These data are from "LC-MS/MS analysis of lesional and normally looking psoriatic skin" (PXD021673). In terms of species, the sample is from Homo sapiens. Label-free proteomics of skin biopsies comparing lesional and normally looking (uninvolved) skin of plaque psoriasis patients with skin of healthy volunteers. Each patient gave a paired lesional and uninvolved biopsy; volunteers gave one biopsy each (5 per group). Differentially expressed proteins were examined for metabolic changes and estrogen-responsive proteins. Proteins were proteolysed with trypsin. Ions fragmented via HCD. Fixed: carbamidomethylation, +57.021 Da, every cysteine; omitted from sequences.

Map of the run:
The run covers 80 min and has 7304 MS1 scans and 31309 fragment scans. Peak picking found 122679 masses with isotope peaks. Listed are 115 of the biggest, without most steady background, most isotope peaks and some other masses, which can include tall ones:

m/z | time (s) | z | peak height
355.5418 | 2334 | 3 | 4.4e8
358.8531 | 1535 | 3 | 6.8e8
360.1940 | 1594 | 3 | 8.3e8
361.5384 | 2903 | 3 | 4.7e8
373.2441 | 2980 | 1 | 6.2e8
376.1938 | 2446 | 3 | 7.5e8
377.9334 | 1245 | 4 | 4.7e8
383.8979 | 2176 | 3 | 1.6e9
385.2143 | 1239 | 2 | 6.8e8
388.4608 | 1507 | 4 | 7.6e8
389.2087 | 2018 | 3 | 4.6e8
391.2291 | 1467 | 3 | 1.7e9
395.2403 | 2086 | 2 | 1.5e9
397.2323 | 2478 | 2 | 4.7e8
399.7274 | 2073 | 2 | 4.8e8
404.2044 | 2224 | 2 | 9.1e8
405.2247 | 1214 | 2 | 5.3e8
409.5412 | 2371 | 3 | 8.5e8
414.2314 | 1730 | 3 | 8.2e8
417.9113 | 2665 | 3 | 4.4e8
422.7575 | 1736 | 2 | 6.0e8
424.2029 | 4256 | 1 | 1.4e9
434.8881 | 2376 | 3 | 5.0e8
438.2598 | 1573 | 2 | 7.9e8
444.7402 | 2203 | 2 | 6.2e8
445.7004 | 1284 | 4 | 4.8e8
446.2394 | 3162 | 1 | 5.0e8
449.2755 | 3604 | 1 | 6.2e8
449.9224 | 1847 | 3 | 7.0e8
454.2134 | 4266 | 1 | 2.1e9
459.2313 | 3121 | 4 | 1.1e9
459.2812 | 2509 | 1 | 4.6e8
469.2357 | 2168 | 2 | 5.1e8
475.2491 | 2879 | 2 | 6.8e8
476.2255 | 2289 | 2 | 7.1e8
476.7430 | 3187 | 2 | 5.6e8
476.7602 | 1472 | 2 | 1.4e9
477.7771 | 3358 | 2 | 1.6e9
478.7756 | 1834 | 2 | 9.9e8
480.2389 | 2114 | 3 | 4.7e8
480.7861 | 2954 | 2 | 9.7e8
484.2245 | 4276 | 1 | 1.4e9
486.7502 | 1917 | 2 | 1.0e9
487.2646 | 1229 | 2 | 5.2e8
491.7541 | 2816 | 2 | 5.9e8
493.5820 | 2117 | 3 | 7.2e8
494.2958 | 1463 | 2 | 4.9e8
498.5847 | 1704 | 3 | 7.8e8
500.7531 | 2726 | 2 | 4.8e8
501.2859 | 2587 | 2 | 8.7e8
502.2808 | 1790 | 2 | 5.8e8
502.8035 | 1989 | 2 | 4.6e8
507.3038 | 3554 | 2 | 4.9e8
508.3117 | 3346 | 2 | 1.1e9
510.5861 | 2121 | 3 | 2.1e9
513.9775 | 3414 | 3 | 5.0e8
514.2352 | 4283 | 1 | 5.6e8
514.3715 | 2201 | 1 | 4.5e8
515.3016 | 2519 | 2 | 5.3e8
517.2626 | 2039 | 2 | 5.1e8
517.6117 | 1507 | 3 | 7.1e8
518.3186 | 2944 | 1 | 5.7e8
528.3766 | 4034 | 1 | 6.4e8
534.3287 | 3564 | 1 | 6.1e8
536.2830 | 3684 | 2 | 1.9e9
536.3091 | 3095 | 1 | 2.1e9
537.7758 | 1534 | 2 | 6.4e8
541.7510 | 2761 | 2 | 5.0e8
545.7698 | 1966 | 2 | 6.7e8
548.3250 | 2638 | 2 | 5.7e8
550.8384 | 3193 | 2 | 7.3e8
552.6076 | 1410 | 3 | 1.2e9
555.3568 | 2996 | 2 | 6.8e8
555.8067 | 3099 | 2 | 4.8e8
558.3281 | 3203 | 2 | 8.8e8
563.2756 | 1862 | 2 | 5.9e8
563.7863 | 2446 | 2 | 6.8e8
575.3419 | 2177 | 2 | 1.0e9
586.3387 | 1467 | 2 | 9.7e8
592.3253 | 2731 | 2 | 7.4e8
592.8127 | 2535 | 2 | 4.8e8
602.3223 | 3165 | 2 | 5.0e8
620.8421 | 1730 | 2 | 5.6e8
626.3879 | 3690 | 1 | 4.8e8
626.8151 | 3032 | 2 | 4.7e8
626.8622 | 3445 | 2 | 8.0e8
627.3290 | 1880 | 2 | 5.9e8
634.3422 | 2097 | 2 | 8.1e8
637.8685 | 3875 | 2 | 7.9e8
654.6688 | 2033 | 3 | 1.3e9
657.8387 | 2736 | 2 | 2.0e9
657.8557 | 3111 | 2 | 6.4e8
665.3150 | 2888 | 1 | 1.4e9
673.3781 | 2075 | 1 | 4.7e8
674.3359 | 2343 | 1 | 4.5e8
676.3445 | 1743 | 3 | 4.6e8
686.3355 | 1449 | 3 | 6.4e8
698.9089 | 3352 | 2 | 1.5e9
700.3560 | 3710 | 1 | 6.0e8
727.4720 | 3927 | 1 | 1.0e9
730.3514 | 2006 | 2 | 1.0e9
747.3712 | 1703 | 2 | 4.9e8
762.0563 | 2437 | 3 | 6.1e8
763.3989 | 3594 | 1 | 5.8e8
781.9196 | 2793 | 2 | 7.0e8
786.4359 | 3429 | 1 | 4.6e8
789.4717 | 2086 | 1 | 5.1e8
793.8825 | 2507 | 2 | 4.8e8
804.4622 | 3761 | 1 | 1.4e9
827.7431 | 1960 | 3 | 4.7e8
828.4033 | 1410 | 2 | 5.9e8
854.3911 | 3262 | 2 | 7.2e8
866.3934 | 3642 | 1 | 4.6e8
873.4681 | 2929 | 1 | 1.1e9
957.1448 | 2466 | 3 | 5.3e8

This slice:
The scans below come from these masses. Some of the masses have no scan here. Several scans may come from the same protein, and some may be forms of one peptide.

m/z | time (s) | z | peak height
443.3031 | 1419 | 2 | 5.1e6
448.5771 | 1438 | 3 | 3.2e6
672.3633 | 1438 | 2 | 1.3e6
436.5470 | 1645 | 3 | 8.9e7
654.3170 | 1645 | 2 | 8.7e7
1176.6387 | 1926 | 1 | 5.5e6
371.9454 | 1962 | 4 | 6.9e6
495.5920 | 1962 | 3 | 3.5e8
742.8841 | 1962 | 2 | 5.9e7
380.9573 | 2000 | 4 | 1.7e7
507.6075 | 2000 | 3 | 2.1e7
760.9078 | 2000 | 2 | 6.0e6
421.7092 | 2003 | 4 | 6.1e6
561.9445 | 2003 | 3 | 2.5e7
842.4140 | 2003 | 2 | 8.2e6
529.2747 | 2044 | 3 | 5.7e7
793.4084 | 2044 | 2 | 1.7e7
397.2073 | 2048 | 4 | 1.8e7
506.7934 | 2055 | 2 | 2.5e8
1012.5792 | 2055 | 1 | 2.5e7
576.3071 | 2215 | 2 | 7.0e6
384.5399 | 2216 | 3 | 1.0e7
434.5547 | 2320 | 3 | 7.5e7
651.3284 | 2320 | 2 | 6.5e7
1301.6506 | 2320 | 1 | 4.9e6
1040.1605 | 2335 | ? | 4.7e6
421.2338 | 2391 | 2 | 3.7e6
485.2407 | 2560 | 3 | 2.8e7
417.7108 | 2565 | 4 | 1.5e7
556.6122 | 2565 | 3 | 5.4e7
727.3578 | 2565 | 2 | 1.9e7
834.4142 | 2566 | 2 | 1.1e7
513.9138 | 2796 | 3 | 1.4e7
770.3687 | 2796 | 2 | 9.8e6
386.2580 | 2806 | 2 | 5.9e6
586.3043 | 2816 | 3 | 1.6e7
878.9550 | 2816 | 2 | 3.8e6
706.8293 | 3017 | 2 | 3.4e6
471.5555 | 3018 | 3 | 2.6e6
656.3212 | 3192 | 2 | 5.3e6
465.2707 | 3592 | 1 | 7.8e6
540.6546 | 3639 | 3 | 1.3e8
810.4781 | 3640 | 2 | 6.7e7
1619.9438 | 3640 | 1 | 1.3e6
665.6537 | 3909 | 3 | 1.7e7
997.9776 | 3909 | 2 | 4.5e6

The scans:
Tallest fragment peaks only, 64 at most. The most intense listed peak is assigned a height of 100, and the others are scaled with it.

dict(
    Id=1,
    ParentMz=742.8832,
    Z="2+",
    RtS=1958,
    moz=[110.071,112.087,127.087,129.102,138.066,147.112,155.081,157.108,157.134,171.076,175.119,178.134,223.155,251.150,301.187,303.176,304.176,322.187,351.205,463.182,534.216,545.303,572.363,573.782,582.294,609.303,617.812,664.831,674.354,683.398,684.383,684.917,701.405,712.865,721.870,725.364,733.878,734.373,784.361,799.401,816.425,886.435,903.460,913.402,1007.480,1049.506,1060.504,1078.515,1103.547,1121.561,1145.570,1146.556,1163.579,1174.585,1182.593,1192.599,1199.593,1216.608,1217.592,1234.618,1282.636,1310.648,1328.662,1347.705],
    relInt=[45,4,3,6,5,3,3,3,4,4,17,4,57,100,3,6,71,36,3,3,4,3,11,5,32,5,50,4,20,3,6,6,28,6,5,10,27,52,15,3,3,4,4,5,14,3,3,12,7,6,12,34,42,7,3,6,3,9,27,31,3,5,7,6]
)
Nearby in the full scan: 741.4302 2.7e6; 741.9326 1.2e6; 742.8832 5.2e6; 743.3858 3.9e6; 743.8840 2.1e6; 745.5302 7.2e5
Plausible peptides:
1. HLAPYSDELRQR	almost certain
Source protein: Apolipoprotein A-I (APOA1, P02647)
Peaks accounted for:
  110.071 H immonium
  112.087 R-NH3 immonium
  157.108 y1-H2O
  175.119 y1
  223.155 a2
  251.150 b2
  303.176 y2
  304.176 b3-H2O
  322.187 b3
  463.182 internal PYSD
  572.363 y4
  573.782 y9-NH3++
  609.303 y10-NH3++
  617.812 y10++
  674.354 y11++
  683.398 y5-H2O
  684.383 y5-NH3
  701.405 y5
  733.878 prec-H2O++
  734.373 prec-NH3++
  784.361 b7
  799.401 y6-NH3
  816.425 y6
  886.435 y7-NH3
  903.460 y7
  913.402 b8
  1049.506 y8-NH3
  1145.570 y9-H2O
  1146.556 y9-NH3
  1163.579 y9
  1182.593 b10
  1216.608 y10-H2O
  1217.592 y10-NH3
  1234.618 y10
  1310.648 b11
  1347.705 y11

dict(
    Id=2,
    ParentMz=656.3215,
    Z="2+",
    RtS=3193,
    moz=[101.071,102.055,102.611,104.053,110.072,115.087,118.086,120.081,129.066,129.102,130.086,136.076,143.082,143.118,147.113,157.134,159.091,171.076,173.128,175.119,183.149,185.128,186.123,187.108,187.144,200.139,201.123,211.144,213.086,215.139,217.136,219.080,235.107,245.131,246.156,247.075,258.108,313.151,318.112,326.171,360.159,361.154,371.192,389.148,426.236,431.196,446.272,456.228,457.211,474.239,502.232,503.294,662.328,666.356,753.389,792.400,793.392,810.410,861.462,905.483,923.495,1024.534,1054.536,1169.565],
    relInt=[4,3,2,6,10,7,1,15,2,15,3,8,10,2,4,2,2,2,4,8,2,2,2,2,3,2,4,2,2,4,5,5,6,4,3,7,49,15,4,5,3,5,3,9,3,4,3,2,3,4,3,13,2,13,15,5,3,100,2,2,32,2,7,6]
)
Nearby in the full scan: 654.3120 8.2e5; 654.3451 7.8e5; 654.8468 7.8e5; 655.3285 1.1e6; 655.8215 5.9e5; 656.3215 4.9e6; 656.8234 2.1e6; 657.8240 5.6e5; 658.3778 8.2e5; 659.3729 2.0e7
Plausible peptides:
1. AADMLGSYGSLAR	almost certain
Source protein: Proteasome subunit beta type-4 (PSMB4, P28070)
Peaks accounted for:
  104.053 M immonium
  115.087 a2
  136.076 Y immonium
  143.082 b2
  157.134 internal LA-CO
  173.128 internal SL-CO
  175.119 y1
  185.128 internal LA
  201.123 internal SL
  217.136 internal ML-CO
  219.080 internal DM-CO
  245.131 internal ML
  246.156 y2
  247.075 internal DM
  258.108 b3
  318.112 internal ADM
  360.159 internal DML
  361.154 a4
  389.148 b4
  431.196 internal ADML
  446.272 y4
  474.239 a5
  502.232 b5
  503.294 y5
  666.356 y6
  753.389 y7
  792.400 y8-H2O
  810.410 y8
  905.483 y9-H2O
  923.495 y9
  1054.536 y10
  1169.565 y11

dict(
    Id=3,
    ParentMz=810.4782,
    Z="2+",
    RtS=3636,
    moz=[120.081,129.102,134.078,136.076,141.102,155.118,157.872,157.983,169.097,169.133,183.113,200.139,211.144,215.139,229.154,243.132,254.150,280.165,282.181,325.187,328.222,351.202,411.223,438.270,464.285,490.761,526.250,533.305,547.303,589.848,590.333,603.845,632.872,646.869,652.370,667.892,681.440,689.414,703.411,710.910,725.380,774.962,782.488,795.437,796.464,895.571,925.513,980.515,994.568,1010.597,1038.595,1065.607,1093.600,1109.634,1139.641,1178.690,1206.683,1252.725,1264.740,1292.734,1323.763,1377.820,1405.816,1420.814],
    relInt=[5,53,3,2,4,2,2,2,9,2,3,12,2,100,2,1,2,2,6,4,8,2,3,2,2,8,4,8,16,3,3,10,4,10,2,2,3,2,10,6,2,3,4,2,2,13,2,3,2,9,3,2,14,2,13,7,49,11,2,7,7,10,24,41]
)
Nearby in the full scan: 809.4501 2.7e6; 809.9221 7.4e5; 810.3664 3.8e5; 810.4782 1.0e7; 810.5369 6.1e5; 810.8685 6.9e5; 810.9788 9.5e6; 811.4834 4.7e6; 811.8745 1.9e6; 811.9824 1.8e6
Plausible peptides:
1. AKPALEDLRQGLLPV	almost certain
Source protein: Apolipoprotein A-I (APOA1, P02647)
Peaks accounted for:
  141.102 internal PA-CO
  169.097 internal PA
  183.113 b2-NH3
  200.139 b2
  211.144 internal LP
  215.139 y2
  243.132 internal LE
  280.165 b3-NH3
  282.181 internal PAL
  328.222 y3
  351.202 b4-NH3
  411.223 b8-NH3++
  464.285 b5-NH3
  526.250 internal PALED
  590.333 b11++
  646.869 b12++
  703.411 b13++
  710.910 y13++
  725.380 b7
  774.962 y14++
  782.488 y7
  895.571 y8
  994.568 b9
  1010.597 y9
  1139.641 y10
  1252.725 y11
  1264.740 a12
  1292.734 b12
  1323.763 y12
  1377.820 a13
  1405.816 b13
  1420.814 y13

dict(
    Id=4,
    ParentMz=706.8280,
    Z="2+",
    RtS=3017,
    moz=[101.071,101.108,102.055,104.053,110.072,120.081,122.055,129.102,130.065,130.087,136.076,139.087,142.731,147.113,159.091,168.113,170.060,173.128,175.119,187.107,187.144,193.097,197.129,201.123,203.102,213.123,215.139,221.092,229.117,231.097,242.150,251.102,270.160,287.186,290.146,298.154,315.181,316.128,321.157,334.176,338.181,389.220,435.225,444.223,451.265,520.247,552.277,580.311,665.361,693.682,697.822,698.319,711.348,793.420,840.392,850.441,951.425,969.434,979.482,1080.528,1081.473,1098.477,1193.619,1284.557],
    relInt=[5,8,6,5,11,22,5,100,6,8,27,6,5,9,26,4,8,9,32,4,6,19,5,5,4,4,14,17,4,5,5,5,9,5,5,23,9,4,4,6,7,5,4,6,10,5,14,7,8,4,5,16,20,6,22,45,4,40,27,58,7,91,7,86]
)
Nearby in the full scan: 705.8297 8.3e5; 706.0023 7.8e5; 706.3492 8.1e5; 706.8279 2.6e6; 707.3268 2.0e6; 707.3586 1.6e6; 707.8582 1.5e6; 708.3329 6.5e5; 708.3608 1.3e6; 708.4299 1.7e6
Plausible peptides:
1. KWQ(deam)EEMELYR	almost certain
Source protein: Apolipoprotein A-I (APOA1, P02647)
Peaks accounted for:
  101.108 a1
  102.055 E immonium
  104.053 M immonium
  136.076 Y immonium
  159.091 W immonium
  175.119 y1
  287.186 a2
  298.154 b2-NH3
  315.181 b2
  316.128 internal WQ(deam)
  321.157 y2-NH3
  338.181 y2
  444.223 b3
  451.265 y3
  580.311 y4
  697.822 prec-H2O++
  698.319 prec-NH3++
  711.348 y5
  840.392 y6
  951.425 y7-H2O
  969.434 y7
  1098.477 y8
  1284.557 y9

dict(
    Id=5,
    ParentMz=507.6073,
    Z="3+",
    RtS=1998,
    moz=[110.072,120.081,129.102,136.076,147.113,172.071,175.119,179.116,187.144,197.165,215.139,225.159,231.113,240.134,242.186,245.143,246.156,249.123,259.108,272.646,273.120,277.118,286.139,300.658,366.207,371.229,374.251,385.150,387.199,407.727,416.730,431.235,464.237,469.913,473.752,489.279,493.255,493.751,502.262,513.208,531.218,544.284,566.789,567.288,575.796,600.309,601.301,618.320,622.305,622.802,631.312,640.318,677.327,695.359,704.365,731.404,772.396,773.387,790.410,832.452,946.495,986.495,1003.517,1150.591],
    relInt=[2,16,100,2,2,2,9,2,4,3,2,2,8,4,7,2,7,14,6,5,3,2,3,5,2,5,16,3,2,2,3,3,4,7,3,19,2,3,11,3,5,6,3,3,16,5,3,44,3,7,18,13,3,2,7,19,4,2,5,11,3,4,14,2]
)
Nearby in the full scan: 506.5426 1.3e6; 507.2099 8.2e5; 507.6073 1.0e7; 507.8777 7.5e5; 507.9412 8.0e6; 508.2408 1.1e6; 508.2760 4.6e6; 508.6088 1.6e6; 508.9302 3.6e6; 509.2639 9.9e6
Plausible peptides:
1. LKEFGNTLEDKAR	almost certain
Source protein: Apolipoprotein C-I (APOC1, P02654)
Peaks accounted for:
  120.081 F immonium
  172.071 internal GN
  175.119 y1
  179.116 y3-NH3++
  187.144 internal TL-CO
  215.139 internal TL
  225.159 b2-NH3
  242.186 b2
  245.143 y4++
  246.156 y2
  249.123 internal EF-CO
  259.108 internal EF-H2O
  273.120 internal GNT
  277.118 internal EF
  300.658 y5-H2O++
  366.207 y6++
  371.229 b3
  374.251 y3
  387.199 b7-NH3++
  407.727 y7-H2O++
  416.730 y7++
  469.913 y12+++
  473.752 y8++
  489.279 y4
  493.255 y9-H2O++
  493.751 y9-NH3++
  502.262 y9++
  566.789 y10-H2O++
  567.288 y10-NH3++
  575.796 y10++
  600.309 y5-H2O
  618.320 y5
  631.312 y11-H2O++
  640.318 y11++
  695.359 y12-H2O++
  704.365 y12++
  731.404 y6
  772.396 b7-H2O
  773.387 b7-NH3
  790.410 b7
  832.452 y7
  946.495 y8
  986.495 y9-NH3
  1003.517 y9
  1150.591 y10

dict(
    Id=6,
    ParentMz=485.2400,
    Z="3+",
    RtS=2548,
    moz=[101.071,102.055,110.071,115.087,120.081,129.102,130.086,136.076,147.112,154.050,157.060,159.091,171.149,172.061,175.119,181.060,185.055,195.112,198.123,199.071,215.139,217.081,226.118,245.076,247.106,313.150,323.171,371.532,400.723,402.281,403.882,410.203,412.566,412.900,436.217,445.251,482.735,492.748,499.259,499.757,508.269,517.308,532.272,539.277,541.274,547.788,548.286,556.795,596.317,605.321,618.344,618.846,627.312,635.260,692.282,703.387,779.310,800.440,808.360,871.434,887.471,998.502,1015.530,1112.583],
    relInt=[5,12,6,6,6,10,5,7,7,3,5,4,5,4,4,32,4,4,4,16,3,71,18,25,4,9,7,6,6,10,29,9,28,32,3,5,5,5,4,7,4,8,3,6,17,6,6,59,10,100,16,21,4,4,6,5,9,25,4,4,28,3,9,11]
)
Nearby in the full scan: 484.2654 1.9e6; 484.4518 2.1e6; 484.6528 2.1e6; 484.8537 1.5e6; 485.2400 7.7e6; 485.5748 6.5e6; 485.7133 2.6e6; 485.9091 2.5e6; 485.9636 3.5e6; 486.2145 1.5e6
Plausible peptides:
1. DEPPQSPWDRVK	almost certain
Source protein: Apolipoprotein A-I (APOA1, P02647)
Peaks accounted for:
  101.071 Q immonium
  102.055 E immonium
  129.102 y1-H2O
  130.086 y1-NH3
  147.112 y1
  159.091 W immonium
  195.112 internal PP
  198.123 internal PQ-CO
  217.081 a2
  226.118 internal PQ
  245.076 b2
  313.150 internal PQS
  323.171 internal PPQ
  371.532 y9+++
  400.723 y6++
  402.281 y3
  403.882 y10+++
  410.203 internal PPQS
  499.259 y8-H2O++
  499.757 y8-NH3++
  508.269 y8++
  517.308 y4
  547.788 y9-H2O++
  548.286 y9-NH3++
  556.795 y9++
  596.317 y10-H2O++
  605.321 y10++
  703.387 y5
  800.440 y6
  887.471 y7
  998.502 y8-NH3
  1015.530 y8
  1112.583 y9

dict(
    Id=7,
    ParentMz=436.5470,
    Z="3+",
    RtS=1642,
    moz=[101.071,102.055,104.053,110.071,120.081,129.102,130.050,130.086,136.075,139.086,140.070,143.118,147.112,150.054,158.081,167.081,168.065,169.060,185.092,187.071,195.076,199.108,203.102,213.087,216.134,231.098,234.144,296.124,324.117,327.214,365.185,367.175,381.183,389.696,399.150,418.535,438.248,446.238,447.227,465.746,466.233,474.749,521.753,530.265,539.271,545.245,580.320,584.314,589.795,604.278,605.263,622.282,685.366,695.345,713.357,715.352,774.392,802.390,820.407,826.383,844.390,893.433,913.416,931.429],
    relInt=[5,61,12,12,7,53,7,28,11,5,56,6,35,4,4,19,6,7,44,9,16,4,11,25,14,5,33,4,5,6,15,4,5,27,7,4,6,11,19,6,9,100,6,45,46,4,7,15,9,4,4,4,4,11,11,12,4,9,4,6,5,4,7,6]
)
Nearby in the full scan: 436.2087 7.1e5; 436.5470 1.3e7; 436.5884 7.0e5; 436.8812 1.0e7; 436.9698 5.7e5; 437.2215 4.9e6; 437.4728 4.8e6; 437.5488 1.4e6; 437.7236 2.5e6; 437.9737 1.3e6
Plausible peptides:
1. ETEGLRQEMSK	almost certain
Source protein: Apolipoprotein A-I (APOA1, P02647)
Peaks accounted for:
  101.071 Q immonium
  102.055 a1
  104.053 M immonium
  129.102 y1-H2O
  130.086 y1-NH3
  147.112 y1
  169.060 internal EG-H2O
  187.071 internal EG
  203.102 a2
  213.087 b2-H2O
  216.134 y2-H2O
  231.098 b2
  234.144 y2
  327.214 internal GLR
  365.185 y3
  381.183 y6-NH3++
  389.696 y6++
  399.150 b4-H2O
  446.238 y7++
  465.746 y8-H2O++
  466.233 y8-NH3++
  474.749 y8++
  530.265 y9-H2O++
  539.271 y9++
  545.245 internal RQEM
  589.795 y10++
  604.278 y5-H2O
  605.263 y5-NH3
  622.282 y5

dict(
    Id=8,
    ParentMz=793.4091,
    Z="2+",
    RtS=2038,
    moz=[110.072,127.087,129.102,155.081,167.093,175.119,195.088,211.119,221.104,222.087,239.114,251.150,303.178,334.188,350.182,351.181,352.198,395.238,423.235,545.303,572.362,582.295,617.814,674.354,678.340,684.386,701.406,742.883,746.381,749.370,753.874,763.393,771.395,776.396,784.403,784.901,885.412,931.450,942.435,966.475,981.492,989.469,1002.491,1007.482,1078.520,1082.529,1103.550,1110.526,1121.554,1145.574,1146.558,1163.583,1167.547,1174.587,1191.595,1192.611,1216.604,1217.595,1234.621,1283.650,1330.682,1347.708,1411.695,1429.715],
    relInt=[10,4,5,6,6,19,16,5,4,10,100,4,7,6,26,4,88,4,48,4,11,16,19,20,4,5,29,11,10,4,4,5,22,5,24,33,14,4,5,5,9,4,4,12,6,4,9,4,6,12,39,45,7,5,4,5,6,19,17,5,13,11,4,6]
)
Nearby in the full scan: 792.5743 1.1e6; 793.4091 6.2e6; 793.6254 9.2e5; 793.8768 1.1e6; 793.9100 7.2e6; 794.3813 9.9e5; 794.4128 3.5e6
Relative to scan 1, this peptide measures about 101.05 Da heavier. Shared peaks include scan 1's y2, y4, y5, y9, y10, y10++, y11 and y11++. Moved by the same mass: that scan's b2 to 352.198 (b3 here), b3 to 423.235 (b4 here), b7 to 885.412 (b8 here), b10 to 1283.650 (b11 here), b11 to 1411.695 (b12 here).
Plausible peptides:
1. THLAPYSDELRQR	almost certain
Source protein: Apolipoprotein A-I (APOA1, P02647)
Peaks accounted for:
  110.072 H immonium
  175.119 y1
  211.119 a2
  221.104 b2-H2O
  239.114 b2
  251.150 internal HL
  303.178 y2
  334.188 b3-H2O
  352.198 b3
  395.238 a4
  423.235 b4
  572.362 y4
  582.295 y9++
  617.814 y10++
  674.354 y11++
  684.386 y5-NH3
  701.406 y5
  742.883 y12++
  784.403 prec-H2O++
  784.901 prec-NH3++
  885.412 b8
  1145.574 y9-H2O
  1146.558 y9-NH3
  1163.583 y9
  1216.604 y10-H2O
  1217.595 y10-NH3
  1234.621 y10
  1283.650 b11
  1330.682 y11-NH3
  1347.708 y11
  1411.695 b12

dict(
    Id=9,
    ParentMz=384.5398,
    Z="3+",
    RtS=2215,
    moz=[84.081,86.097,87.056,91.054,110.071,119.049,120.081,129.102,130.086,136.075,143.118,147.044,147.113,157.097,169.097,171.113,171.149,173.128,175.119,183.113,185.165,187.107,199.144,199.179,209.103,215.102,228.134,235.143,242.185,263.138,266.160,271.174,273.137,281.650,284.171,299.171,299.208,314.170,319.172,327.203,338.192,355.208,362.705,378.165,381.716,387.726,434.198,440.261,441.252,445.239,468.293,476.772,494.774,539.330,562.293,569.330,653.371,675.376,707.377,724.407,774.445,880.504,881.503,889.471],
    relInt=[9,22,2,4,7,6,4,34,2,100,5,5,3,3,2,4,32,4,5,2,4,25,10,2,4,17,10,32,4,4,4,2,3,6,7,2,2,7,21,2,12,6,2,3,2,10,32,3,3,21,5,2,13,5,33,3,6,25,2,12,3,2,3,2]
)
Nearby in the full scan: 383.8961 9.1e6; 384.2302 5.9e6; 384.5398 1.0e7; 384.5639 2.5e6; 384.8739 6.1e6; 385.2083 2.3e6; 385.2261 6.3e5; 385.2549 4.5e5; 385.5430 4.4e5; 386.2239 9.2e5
Plausible peptides:
1. YVDVLKDSGR	almost certain
Source protein: Apolipoprotein A-I (APOA1, P02647)
Peaks accounted for:
  84.081 K-NH3 immonium
  86.097 L/I immonium
  136.075 Y immonium
  175.119 y1
  187.107 internal VD-CO
  215.102 internal VD
  235.143 a2
  242.185 internal LK
  263.138 b2
  273.137 y5-NH3++
  281.650 y5++
  314.170 internal VDV
  319.172 y3
  338.192 y6++
  378.165 b3
  387.726 y7++
  434.198 y4
  445.239 y8++
  494.774 y9++
  562.293 y5
  675.376 y6
  774.445 y7
  889.471 y8

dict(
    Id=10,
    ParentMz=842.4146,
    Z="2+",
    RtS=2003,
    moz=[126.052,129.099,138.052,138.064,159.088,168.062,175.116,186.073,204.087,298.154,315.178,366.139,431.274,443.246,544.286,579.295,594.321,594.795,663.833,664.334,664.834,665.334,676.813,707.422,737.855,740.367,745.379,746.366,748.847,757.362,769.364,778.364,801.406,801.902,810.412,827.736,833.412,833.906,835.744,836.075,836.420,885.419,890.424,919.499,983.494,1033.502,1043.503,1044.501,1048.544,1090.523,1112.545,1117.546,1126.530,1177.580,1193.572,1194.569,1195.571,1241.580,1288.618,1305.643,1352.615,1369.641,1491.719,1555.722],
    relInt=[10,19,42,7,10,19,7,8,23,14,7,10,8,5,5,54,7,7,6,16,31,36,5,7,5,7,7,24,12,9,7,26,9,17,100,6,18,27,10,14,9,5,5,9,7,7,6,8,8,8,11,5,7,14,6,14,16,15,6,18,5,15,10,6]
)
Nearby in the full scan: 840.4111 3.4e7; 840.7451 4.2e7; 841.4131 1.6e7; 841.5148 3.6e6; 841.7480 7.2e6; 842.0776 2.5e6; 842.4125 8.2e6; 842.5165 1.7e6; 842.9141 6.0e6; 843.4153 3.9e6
Compared with scan 4, the neutral mass is about 271.17 Da heavier. The peaks in common include that scan's b2. Moved by the same mass: scan 4's y8 to 1369.641 (y10 here), y9 to 1555.722 (y11 here).
Plausible peptides:
1. KWQEEM(ox)ELYRQK	almost certain
Source protein: Apolipoprotein A-I (APOA1, P02647)
Peaks accounted for:
  298.154 b2-NH3
  315.178 b2
  431.274 y3
  443.246 b3
  676.813 y10-NH3++
  707.422 y5
  746.366 y11-CH4SO++
  769.364 b11++
  778.364 y11++
  810.412 prec-CH4SO++
  833.412 prec-H2O++
  833.906 prec-NH3++
  919.499 y7-CH4SO
  983.494 y7
  1048.544 y8-CH4SO
  1112.545 y8
  1177.580 y9-CH4SO
  1241.580 y9
  1305.643 y10-CH4SO
  1352.615 y10-NH3
  1369.641 y10
  1491.719 y11-CH4SO
  1555.722 y11

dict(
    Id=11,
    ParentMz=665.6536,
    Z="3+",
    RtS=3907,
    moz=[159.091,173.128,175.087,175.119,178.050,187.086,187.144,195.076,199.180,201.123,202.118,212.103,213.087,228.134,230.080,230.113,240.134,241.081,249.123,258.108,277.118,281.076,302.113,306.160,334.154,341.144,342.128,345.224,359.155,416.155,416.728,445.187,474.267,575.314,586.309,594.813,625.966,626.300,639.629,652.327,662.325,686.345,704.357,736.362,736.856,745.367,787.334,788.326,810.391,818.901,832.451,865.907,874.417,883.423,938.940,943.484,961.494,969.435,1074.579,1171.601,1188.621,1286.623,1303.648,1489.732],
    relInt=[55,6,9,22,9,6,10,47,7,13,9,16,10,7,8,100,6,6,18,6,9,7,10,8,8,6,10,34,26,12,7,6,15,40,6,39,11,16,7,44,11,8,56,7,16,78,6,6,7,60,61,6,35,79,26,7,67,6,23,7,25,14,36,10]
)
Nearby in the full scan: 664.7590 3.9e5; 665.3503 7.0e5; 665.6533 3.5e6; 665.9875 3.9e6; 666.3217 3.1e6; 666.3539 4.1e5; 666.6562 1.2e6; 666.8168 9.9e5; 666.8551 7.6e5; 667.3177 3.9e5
Plausible peptides:
1. TQEFWDNLEKETEGLR	almost certain
Source protein: Apolipoprotein A-I (APOA1, P02647)
Peaks accounted for:
  159.091 W immonium
  175.119 y1
  202.118 a2
  212.103 b2-H2O
  213.087 b2-NH3
  228.134 internal NL
  230.113 b2
  249.123 internal EF-CO
  258.108 internal QE
  277.118 internal EF
  302.113 internal WD
  306.160 internal FW-CO
  334.154 internal FW
  341.144 b3-H2O
  342.128 b3-NH3
  345.224 y3
  359.155 b3
  416.155 internal WDN
  416.728 y7++
  474.267 y4
  575.314 y5
  594.813 y10++
  652.327 y11++
  686.345 y6-H2O
  704.357 y6
  736.362 y12-H2O++
  736.856 y12-NH3++
  745.367 y12++
  810.391 y13-NH3++
  818.901 y13++
  832.451 y7
  874.417 y14-H2O++
  883.423 y14++
  938.940 y15-NH3++
  943.484 y8-H2O
  961.494 y8
  1074.579 y9
  1171.601 y10-NH3
  1188.621 y10
  1286.623 y11-NH3
  1303.648 y11
  1489.732 y12

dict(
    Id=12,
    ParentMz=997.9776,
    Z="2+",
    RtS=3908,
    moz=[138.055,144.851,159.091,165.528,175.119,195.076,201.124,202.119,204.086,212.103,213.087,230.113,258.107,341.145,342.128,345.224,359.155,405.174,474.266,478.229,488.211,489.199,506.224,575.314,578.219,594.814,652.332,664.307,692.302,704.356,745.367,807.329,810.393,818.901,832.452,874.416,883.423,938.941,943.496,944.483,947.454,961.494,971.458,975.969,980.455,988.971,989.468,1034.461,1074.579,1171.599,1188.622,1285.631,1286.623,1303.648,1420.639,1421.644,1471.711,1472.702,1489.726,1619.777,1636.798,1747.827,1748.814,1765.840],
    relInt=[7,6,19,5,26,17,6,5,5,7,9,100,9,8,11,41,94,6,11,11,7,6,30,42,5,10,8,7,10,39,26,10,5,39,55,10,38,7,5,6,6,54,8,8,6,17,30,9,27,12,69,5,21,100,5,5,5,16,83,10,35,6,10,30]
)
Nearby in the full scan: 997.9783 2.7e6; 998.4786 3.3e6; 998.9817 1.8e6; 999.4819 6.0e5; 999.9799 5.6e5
The same neutral mass as scan 11, at another charge and at about the same time. Shared peaks include scan 11's y10, y10++, y11, y11++, y12, y12++, y13++ and y14++.
Plausible peptides:
1. TQEFWDNLEKETEGLR	almost certain
Source protein: Apolipoprotein A-I (APOA1, P02647)
Peaks accounted for:
  159.091 W immonium
  175.119 y1
  202.119 a2
  212.103 b2-H2O
  213.087 b2-NH3
  230.113 b2
  258.107 internal QE
  341.145 b3-H2O
  342.128 b3-NH3
  345.224 y3
  359.155 b3
  405.174 internal QEF
  474.266 y4
  478.229 a4
  488.211 b4-H2O
  489.199 b4-NH3
  506.224 b4
  575.314 y5
  594.814 y10++
  652.332 y11++
  664.307 a5
  692.302 b5
  704.356 y6
  745.367 y12++
  807.329 b6
  810.393 y13-NH3++
  818.901 y13++
  832.452 y7
  874.416 y14-H2O++
  883.423 y14++
  938.941 y15-NH3++
  947.454 y15++
  961.494 y8
  988.971 prec-H2O++
  989.468 prec-NH3++
  1034.461 b8
  1074.579 y9
  1171.599 y10-NH3
  1188.622 y10
  1285.631 y11-H2O
  1286.623 y11-NH3
  1303.648 y11
  1420.639 b11
  1421.644 b11 M+1
  1471.711 y12-H2O
  1472.702 y12-NH3
  1489.726 y12
  1619.777 y13-NH3
  1636.798 y13
  1747.827 y14-H2O
  1748.814 y14-NH3
  1765.840 y14

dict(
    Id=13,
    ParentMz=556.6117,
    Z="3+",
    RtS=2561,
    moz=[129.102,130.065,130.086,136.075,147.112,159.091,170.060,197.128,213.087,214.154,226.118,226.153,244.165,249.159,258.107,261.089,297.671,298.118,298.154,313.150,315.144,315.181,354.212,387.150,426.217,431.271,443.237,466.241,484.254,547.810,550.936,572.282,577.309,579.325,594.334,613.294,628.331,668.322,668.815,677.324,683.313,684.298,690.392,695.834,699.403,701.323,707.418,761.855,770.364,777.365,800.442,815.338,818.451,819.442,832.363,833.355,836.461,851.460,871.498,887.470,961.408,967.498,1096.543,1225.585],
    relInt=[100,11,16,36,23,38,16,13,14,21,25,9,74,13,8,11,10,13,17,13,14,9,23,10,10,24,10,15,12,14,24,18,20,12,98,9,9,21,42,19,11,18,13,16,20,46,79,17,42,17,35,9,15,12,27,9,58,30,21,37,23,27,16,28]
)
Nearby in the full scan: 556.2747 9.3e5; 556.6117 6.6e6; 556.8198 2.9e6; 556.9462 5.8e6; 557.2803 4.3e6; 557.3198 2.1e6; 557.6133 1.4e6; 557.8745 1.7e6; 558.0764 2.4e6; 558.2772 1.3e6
Against scan 10, the neutral mass is about 16.00 Da lighter. Recurring here: scan 10's b2, b3, y3 and y5. Shifted by that mass, divided by the ion's charge: scan 10's y7 to 967.498, y8 to 1096.543, y9 to 1225.585, y11++ to 770.364.
Plausible peptides:
1. KWQEEMELYRQK	almost certain
Source protein: Apolipoprotein A-I (APOA1, P02647)
Peaks accounted for:
  129.102 y1-H2O
  130.086 y1-NH3
  136.075 Y immonium
  147.112 y1
  159.091 W immonium
  258.107 internal QE
  261.089 internal EM
  297.671 y4++
  298.154 b2-NH3
  315.144 internal WQ
  315.181 b2
  354.212 y5++
  387.150 internal QEE
  426.217 b3-NH3
  431.271 y3
  443.237 b3
  484.254 y7++
  550.936 prec-NH3+++
  572.282 b4
  577.309 y4-NH3
  594.334 y4
  613.294 y9++
  668.322 y10-H2O++
  668.815 y10-NH3++
  677.324 y10++
  683.313 b5-H2O
  684.298 b5-NH3
  690.392 y5-NH3
  701.323 b5
  707.418 y5
  761.855 y11-NH3++
  770.364 y11++
  815.338 b6-NH3
  818.451 y6-H2O
  832.363 b6
  836.461 y6
  961.408 b7
  967.498 y7
  1096.543 y8
  1225.585 y9

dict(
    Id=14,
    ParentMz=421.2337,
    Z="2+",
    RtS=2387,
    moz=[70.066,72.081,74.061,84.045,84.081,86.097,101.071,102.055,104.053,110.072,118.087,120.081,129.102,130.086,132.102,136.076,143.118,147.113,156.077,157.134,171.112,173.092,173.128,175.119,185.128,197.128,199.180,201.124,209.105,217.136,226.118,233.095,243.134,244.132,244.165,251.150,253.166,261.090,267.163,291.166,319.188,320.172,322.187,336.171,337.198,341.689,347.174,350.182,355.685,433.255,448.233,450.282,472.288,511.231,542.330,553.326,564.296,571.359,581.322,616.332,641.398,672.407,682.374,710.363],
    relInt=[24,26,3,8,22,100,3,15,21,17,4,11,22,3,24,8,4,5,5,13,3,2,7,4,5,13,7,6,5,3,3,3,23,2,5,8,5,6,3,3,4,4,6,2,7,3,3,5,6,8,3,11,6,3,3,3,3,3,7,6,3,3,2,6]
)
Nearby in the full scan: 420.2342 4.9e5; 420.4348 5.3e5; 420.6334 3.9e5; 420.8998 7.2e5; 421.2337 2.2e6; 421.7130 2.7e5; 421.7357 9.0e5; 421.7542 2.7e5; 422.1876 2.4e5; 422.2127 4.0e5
Plausible peptides:
1. KAHLMEI	more likely than not
Source protein: Large ribosomal subunit protein uL3 (RPL3, P39023) (or a close relative), if the peptide is right
Peaks accounted for:
  84.045 E-H2O immonium
  84.081 K-NH3 immonium
  86.097 L/I immonium
  102.055 E immonium
  104.053 M immonium
  110.072 H immonium
  132.102 y1
  209.105 internal AH
  233.095 internal ME-CO
  243.134 y2-H2O
  251.150 internal HL
  261.090 internal ME
  291.166 b5++
  319.188 b3-H2O
  320.172 b3-NH3
  322.187 internal AHL
  337.198 b3
  347.174 b6-NH3++
  355.685 b6++
  433.255 b4-NH3
  450.282 b4
  511.231 internal HLME
  553.326 a5
  564.296 b5-NH3
  581.322 b5
  682.374 a6
  710.363 b6

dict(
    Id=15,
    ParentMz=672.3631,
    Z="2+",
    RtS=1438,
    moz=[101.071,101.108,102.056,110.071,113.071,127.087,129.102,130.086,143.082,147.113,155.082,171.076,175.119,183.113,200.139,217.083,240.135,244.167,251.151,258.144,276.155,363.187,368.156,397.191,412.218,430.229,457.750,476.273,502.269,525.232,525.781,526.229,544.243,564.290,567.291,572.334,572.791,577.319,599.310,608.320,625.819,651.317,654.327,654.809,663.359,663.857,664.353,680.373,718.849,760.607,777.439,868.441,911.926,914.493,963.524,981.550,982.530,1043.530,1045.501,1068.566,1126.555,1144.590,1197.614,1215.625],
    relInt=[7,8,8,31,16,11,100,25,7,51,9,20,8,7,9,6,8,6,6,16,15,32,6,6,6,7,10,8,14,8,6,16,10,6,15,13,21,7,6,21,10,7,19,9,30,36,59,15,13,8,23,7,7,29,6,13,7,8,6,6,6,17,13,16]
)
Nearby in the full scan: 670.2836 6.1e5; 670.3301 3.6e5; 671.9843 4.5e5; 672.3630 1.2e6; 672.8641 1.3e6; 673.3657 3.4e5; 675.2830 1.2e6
Plausible peptides:
1. KATEHLSTLSEK	almost certain
Source protein: Apolipoprotein A-I (APOA1, P02647)
Peaks accounted for:
  101.108 a1
  102.056 E immonium
  110.071 H immonium
  129.102 y1-H2O
  130.086 y1-NH3
  147.113 y1
  183.113 b2-NH3
  200.139 b2
  217.083 internal SE
  251.151 internal HL
  258.144 y2-H2O
  276.155 y2
  363.187 y3
  368.156 internal TEH
  412.218 b4-H2O
  430.229 b4
  457.750 y8++
  476.273 y4
  525.781 b10-H2O++
  564.290 y10-NH3++
  567.291 b5
  572.791 y10++
  577.319 y5
  599.310 b11++
  608.320 y11++
  663.359 prec-H2O++
  663.857 prec-NH3++
  664.353 y6
  680.373 b6
  777.439 y7
  868.441 b8
  914.493 y8
  963.524 b9-H2O
  981.550 b9
  1043.530 y9
  1068.566 b10
  1144.590 y10
  1197.614 b11
  1215.625 y11

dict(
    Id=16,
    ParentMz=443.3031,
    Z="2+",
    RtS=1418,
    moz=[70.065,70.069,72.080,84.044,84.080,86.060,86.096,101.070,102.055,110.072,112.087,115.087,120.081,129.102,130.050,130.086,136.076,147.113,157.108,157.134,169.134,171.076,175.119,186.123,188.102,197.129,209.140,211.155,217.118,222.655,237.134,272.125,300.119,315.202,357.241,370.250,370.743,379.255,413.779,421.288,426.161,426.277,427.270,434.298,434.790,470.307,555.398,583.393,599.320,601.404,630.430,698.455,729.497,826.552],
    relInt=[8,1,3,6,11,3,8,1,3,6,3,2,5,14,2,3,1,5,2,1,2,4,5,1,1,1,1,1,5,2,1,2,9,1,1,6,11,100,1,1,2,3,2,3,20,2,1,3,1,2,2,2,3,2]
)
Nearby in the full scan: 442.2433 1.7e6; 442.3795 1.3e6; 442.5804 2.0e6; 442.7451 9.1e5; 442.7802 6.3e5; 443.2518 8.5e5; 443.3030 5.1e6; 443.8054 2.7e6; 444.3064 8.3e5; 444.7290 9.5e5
Plausible peptides:
1. RVLTLRK	almost certain
Source protein: Large ribosomal subunit protein uL3 (RPL3, P39023) (or a close relative)
Peaks accounted for:
  72.080 V immonium
  84.080 K-NH3 immonium
  86.096 L/I immonium
  112.087 R-NH3 immonium
  129.102 y1-H2O
  130.086 y1-NH3
  147.113 y1
  370.250 b6++
  434.298 prec-H2O++
  434.790 prec-NH3++
  470.307 b4
  555.398 a5
  583.393 b5
  630.430 y5
  729.497 y6

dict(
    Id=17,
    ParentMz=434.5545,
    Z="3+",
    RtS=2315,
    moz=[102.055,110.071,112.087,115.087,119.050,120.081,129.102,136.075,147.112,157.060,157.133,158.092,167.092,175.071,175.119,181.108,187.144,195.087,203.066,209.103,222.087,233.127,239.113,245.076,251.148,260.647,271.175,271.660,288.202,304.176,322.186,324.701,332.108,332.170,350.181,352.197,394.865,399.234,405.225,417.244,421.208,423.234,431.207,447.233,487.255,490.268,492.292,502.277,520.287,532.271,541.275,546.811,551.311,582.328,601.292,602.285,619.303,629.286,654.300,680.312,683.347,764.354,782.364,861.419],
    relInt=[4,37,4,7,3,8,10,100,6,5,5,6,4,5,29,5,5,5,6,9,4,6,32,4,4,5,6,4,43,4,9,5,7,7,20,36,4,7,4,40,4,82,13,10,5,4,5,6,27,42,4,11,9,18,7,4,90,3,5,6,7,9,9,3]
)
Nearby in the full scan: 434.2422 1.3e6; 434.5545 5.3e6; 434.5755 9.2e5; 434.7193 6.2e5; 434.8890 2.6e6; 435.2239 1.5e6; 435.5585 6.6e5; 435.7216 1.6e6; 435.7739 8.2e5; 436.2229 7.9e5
Against scan 8, this peptide measures about 284.16 Da lighter. The peaks in common include that scan's b2, b3, b4 and y1. Shifted by that mass: scan 8's y4 to 288.202 (y2 here), y5 to 417.244 (y3 here).
Plausible peptides:
1. THLAPYSDELR	almost certain
Source protein: Apolipoprotein A-I (APOA1, P02647)
Peaks accounted for:
  102.055 E immonium
  110.071 H immonium
  112.087 R-NH3 immonium
  136.075 Y immonium
  158.092 y1-NH3
  175.071 internal SD-CO
  175.119 y1
  203.066 internal SD
  239.113 b2
  245.076 internal DE
  251.148 internal HL
  260.647 b5++
  271.175 y2-NH3
  288.202 y2
  322.186 internal HLA
  332.108 internal SDE
  352.197 b3
  399.234 y3-H2O
  405.225 b4-H2O
  417.244 y3
  423.234 b4
  431.207 y7-H2O++
  492.292 a5
  502.277 b5-H2O
  520.287 b5
  532.271 y4
  601.292 y5-H2O
  619.303 y5
  683.347 b6
  764.354 y6-H2O
  782.364 y6

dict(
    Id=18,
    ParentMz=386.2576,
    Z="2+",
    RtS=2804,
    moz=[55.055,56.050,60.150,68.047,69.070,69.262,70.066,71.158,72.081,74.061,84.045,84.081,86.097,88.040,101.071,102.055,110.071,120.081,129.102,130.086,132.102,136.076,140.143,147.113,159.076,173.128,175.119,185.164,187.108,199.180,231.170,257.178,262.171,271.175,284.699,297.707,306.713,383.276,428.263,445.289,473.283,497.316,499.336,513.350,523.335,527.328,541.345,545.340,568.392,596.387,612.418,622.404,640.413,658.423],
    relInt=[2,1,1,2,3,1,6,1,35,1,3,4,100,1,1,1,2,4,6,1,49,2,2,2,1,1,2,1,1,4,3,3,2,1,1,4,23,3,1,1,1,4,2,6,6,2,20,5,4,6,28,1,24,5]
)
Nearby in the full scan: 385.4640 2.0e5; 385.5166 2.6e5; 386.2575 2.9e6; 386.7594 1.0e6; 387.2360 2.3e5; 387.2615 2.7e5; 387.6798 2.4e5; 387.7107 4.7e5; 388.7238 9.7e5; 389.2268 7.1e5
Plausible peptides:
1. LLRGTVI	highly likely
Source protein: Complement component C9 (C9, P02748) (or a close relative)
Peaks accounted for:
  72.081 V immonium
  74.061 T immonium
  86.097 L/I immonium
  132.102 y1
  159.076 internal GT
  199.180 a2
  231.170 y2
  262.171 b5-H2O++
  271.175 b5++
  383.276 b3
  428.263 internal LRGT
  513.350 a5
  523.335 b5-H2O
  527.328 y5-H2O
  541.345 b5
  545.340 y5
  612.418 a6
  622.404 b6-H2O
  640.413 b6
  658.423 y6

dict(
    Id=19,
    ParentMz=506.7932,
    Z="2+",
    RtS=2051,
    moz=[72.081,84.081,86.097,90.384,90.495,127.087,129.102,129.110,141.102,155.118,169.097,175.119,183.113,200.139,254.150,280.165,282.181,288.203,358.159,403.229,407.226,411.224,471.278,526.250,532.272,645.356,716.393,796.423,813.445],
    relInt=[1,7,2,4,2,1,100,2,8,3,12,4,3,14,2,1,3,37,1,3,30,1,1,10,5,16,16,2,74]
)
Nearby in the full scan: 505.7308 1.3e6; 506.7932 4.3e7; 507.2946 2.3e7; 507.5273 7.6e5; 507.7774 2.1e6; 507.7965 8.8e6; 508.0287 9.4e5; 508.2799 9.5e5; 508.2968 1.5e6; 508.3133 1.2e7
Compared with scan 3, the neutral mass is about 607.37 Da lighter. Shared peaks include that scan's b2. Shifted by that mass: scan 3's y7 to 175.119 (y1 here), y8 to 288.203 (y2 here), y9 to 403.229 (y3 here), y10 to 532.272 (y4 here), y11 to 645.356 (y5 here).
Plausible peptides:
1. AKPALEDLR	almost certain
Source protein: Apolipoprotein A-I (APOA1, P02647)
Peaks accounted for:
  84.081 K-NH3 immonium
  86.097 L/I immonium
  141.102 internal PA-CO
  169.097 internal PA
  175.119 y1
  183.113 b2-NH3
  200.139 b2
  280.165 b3-NH3
  282.181 internal PAL
  288.203 y2
  358.159 internal LED
  403.229 y3
  407.226 y7++
  411.224 b8-NH3++
  471.278 y8++
  526.250 internal PALED
  532.272 y4
  645.356 y5
  716.393 y6
  796.423 y7-NH3
  813.445 y7

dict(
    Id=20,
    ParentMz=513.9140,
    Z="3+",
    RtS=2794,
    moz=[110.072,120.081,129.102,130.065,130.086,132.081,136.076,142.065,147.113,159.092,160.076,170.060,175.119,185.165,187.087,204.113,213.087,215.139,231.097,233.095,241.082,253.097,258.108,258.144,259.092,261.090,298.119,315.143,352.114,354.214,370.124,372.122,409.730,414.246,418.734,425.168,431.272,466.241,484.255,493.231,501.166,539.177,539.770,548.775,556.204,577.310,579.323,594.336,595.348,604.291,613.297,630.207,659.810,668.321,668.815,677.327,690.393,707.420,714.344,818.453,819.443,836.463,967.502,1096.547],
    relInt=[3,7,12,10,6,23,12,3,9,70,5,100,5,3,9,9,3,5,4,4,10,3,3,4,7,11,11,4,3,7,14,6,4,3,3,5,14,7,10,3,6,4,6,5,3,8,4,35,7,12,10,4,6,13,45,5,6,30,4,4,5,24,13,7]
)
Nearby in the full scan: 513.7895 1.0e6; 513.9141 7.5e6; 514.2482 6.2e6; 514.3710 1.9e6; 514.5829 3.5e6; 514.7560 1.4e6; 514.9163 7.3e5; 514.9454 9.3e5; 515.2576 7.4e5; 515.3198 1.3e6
Compared with scan 13, this peptide measures about 128.09 Da lighter. Shared peaks include scan 13's y5, y5++, y6, y7, y7++, y8, y9++ and y10++. Shifted by that mass: that scan's b3 to 315.143 (b2 here).
Plausible peptides:
1. WQEEMELYRQK	almost certain
Source protein: Apolipoprotein A-I (APOA1, P02647)
Peaks accounted for:
  129.102 y1-H2O
  130.086 y1-NH3
  136.076 Y immonium
  147.113 y1
  159.092 W immonium
  231.097 internal EE-CO
  233.095 internal EM-CO
  241.082 internal EE-H2O
  258.108 internal QE
  258.144 y2-NH3
  259.092 internal EE
  261.090 internal EM
  298.119 b2-NH3
  315.143 b2
  354.214 y5++
  409.730 y6-H2O++
  414.246 y3-NH3
  418.734 y6++
  431.272 y3
  484.255 y7++
  539.770 y8-H2O++
  548.775 y8++
  556.204 b4-NH3
  577.310 y4-NH3
  594.336 y4
  604.291 y9-H2O++
  613.297 y9++
  668.321 y10-H2O++
  668.815 y10-NH3++
  677.327 y10++
  690.393 y5-NH3
  707.420 y5
  818.453 y6-H2O
  819.443 y6-NH3
  836.463 y6
  967.502 y7
  1096.547 y8

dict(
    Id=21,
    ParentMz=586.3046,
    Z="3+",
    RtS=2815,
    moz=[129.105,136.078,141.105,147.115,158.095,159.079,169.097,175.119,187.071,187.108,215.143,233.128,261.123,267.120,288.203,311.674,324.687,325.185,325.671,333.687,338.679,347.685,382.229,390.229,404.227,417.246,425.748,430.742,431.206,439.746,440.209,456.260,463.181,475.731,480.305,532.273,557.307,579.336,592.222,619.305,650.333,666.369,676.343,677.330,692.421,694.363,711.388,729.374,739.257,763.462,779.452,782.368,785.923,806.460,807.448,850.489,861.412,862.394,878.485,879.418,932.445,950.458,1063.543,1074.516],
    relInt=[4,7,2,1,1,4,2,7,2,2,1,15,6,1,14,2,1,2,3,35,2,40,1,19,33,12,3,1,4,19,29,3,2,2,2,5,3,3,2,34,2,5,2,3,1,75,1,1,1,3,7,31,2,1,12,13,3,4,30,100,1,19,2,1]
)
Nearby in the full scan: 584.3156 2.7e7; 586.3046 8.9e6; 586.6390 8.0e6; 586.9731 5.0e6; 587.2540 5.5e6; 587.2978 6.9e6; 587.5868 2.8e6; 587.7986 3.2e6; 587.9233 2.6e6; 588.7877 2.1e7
Compared with scan 17, the neutral mass is about 455.25 Da heavier. Recurring here: scan 17's y1, y2, y3, y4, y5 and y6. Moved by the same mass: that scan's b2 to 694.363 (b6 here), b3 to 807.448 (b7 here), b4 to 878.485 (b8 here).
Plausible peptides:
1. DALRTHLAPYSDELR	almost certain
Source protein: Apolipoprotein A-I (APOA1, P02647)
Peaks accounted for:
  136.078 Y immonium
  158.095 y1-NH3
  159.079 a2
  169.097 internal AP
  175.119 y1
  187.071 b2
  233.128 internal PY-CO
  261.123 internal PY
  288.203 y2
  338.679 b6-H2O++
  347.685 b6++
  404.227 b7++
  417.246 y3
  430.742 b8-H2O++
  431.206 y7-H2O++
  439.746 b8++
  440.209 y7++
  456.260 b4
  463.181 internal PYSD
  475.731 y8++
  532.273 y4
  557.307 b5
  592.222 internal PYSDE
  619.305 y5
  666.369 a6
  677.330 b6-NH3
  694.363 b6
  729.374 y12++
  779.452 a7
  782.368 y6
  785.923 y13++
  807.448 b7
  850.489 a8
  861.412 y7-H2O
  862.394 y7-NH3
  878.485 b8
  879.418 y7
  932.445 y8-H2O
  950.458 y8
  1063.543 y9

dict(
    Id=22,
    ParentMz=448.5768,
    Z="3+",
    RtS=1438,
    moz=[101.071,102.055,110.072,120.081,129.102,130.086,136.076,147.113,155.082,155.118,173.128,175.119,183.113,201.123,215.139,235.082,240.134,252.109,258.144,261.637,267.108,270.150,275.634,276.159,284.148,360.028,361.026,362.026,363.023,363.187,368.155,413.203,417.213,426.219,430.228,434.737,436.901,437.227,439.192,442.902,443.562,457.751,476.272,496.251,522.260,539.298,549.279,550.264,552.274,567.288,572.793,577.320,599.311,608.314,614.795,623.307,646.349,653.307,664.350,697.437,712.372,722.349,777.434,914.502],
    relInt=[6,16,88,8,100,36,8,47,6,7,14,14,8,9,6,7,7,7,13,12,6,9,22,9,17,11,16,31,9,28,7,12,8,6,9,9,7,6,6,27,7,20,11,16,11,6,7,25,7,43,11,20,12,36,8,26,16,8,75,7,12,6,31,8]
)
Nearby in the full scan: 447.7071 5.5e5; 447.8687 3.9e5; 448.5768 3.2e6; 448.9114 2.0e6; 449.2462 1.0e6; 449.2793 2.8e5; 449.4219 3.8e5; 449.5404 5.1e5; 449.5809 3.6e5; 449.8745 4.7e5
The same neutral mass as scan 15, in a different charge state and at about the same time. Recurring here: that scan's y4, y5, y6, y7, y8, y8++, y10++ and y11++.
Plausible peptides:
1. KATEHLSTLSEK	almost certain
Source protein: Apolipoprotein A-I (APOA1, P02647)
Peaks accounted for:
  102.055 E immonium
  110.072 H immonium
  129.102 y1-H2O
  130.086 y1-NH3
  147.113 y1
  173.128 internal LS-CO
  183.113 b2-NH3
  201.123 internal LS
  215.139 internal TL
  258.144 y2-H2O
  267.108 internal EH
  275.634 b5-NH3++
  276.159 y2
  284.148 b5++
  363.187 y3
  368.155 internal TEH
  413.203 b4-NH3
  426.219 b8-NH3++
  430.228 b4
  439.192 internal ATEH
  442.902 prec-NH3+++
  457.751 y8++
  476.272 y4
  549.279 b5-H2O
  550.264 b5-NH3
  567.288 b5
  572.793 y10++
  577.320 y5
  599.311 b11++
  608.314 y11++
  646.349 y6-H2O
  664.350 y6
  777.434 y7
  914.502 y8

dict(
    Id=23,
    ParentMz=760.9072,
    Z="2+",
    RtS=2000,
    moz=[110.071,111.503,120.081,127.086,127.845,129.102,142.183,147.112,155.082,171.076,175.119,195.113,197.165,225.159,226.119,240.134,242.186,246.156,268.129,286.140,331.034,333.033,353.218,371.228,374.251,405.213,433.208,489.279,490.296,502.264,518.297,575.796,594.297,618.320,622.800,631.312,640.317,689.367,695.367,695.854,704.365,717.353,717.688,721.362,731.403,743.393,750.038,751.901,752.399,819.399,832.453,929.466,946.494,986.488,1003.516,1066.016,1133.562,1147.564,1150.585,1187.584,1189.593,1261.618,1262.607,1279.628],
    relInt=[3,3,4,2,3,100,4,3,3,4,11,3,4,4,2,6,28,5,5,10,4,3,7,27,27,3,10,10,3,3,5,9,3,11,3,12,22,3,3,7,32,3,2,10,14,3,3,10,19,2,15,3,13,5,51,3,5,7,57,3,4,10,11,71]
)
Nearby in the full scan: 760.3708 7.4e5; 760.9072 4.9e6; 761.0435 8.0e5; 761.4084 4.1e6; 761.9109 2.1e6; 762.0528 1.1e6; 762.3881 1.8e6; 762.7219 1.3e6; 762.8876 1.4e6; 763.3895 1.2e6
The same neutral mass as scan 5, at another charge and at about the same time. The peaks in common include scan 5's y7, y8, y9, y9++, y10, y10++, y11++ and y12++.
Plausible peptides:
1. LKEFGNTLEDKAR	almost certain
Source protein: Apolipoprotein C-I (APOC1, P02654)
Peaks accounted for:
  120.081 F immonium
  175.119 y1
  225.159 b2-NH3
  242.186 b2
  246.156 y2
  353.218 b3-H2O
  371.228 b3
  374.251 y3
  405.213 internal KEF
  489.279 y4
  502.264 y9++
  518.297 b4
  575.796 y10++
  618.320 y5
  631.312 y11-H2O++
  640.317 y11++
  689.367 b6
  695.367 y12-H2O++
  695.854 y12-NH3++
  704.365 y12++
  731.403 y6
  751.901 prec-H2O++
  752.399 prec-NH3++
  832.453 y7
  929.466 y8-NH3
  946.494 y8
  986.488 y9-NH3
  1003.516 y9
  1133.562 y10-NH3
  1147.564 b10
  1150.585 y10
  1261.618 y11-H2O
  1262.607 y11-NH3
  1279.628 y11

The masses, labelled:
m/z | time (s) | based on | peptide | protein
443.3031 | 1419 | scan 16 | RVLTLRK | RPL3 (or a close relative)
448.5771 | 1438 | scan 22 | KATEHLSTLSEK | APOA1
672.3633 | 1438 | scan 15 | KATEHLSTLSEK | APOA1
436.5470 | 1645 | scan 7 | ETEGLRQEMSK | APOA1
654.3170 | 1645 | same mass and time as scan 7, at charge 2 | ETEGLRQEMSK | APOA1
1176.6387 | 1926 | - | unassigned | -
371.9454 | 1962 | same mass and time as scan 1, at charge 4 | HLAPYSDELRQR | APOA1
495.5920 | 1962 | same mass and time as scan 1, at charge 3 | HLAPYSDELRQR | APOA1
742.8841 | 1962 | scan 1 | HLAPYSDELRQR | APOA1
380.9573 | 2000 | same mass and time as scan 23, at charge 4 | LKEFGNTLEDKAR | APOC1
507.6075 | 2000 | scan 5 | LKEFGNTLEDKAR | APOC1
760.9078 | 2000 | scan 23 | LKEFGNTLEDKAR | APOC1
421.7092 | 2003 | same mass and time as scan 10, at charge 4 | KWQEEM(ox)ELYRQK | APOA1
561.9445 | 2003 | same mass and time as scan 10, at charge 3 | KWQEEM(ox)ELYRQK | APOA1
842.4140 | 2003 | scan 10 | KWQEEM(ox)ELYRQK | APOA1
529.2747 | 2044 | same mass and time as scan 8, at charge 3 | THLAPYSDELRQR | APOA1
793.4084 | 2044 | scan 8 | THLAPYSDELRQR | APOA1
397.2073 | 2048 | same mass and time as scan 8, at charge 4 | THLAPYSDELRQR | APOA1
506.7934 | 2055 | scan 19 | AKPALEDLR | APOA1
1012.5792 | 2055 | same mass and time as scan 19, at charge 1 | AKPALEDLR | APOA1
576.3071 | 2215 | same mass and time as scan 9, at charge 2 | YVDVLKDSGR | APOA1
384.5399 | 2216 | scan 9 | YVDVLKDSGR | APOA1
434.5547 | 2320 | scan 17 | THLAPYSDELR | APOA1
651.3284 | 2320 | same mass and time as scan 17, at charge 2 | THLAPYSDELR | APOA1
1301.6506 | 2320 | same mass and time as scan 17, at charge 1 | THLAPYSDELR | APOA1
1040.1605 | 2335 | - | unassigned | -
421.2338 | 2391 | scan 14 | KAHLMEI (uncertain) | RPL3 (or a close relative), if the peptide is right
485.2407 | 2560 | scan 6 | DEPPQSPWDRVK | APOA1
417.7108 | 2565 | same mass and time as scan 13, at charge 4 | KWQEEMELYRQK | APOA1
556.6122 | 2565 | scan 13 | KWQEEMELYRQK | APOA1
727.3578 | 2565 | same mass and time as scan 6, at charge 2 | DEPPQSPWDRVK | APOA1
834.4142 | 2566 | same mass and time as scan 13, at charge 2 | KWQEEMELYRQK | APOA1
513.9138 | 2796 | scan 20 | WQEEMELYRQK | APOA1
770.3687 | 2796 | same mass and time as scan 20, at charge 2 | WQEEMELYRQK | APOA1
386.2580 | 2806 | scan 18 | LLRGTVI | C9 (or a close relative)
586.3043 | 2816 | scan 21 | DALRTHLAPYSDELR | APOA1
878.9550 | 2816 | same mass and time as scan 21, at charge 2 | DALRTHLAPYSDELR | APOA1
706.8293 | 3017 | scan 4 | KWQ(deam)EEMELYR | APOA1
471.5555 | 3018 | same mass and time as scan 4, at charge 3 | KWQ(deam)EEMELYR | APOA1
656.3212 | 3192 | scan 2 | AADMLGSYGSLAR | PSMB4
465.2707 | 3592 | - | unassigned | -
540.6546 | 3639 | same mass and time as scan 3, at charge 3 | AKPALEDLRQGLLPV | APOA1
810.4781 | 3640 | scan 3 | AKPALEDLRQGLLPV | APOA1
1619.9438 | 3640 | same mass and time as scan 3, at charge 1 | AKPALEDLRQGLLPV | APOA1
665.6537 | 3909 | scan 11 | TQEFWDNLEKETEGLR | APOA1
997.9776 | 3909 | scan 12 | TQEFWDNLEKETEGLR | APOA1

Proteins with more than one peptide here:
- Scans 1, 3, 4, 6, 7, 8, 9, 10, 11, 12, 13, 15, 17, 19, 20, 21 and 22: 14 peptides of Apolipoprotein A-I (APOA1, P02647). These scans cover residues 25-36, 42-51, 92-112, 131-142, 181-197 and 219-245 of its 267 residues.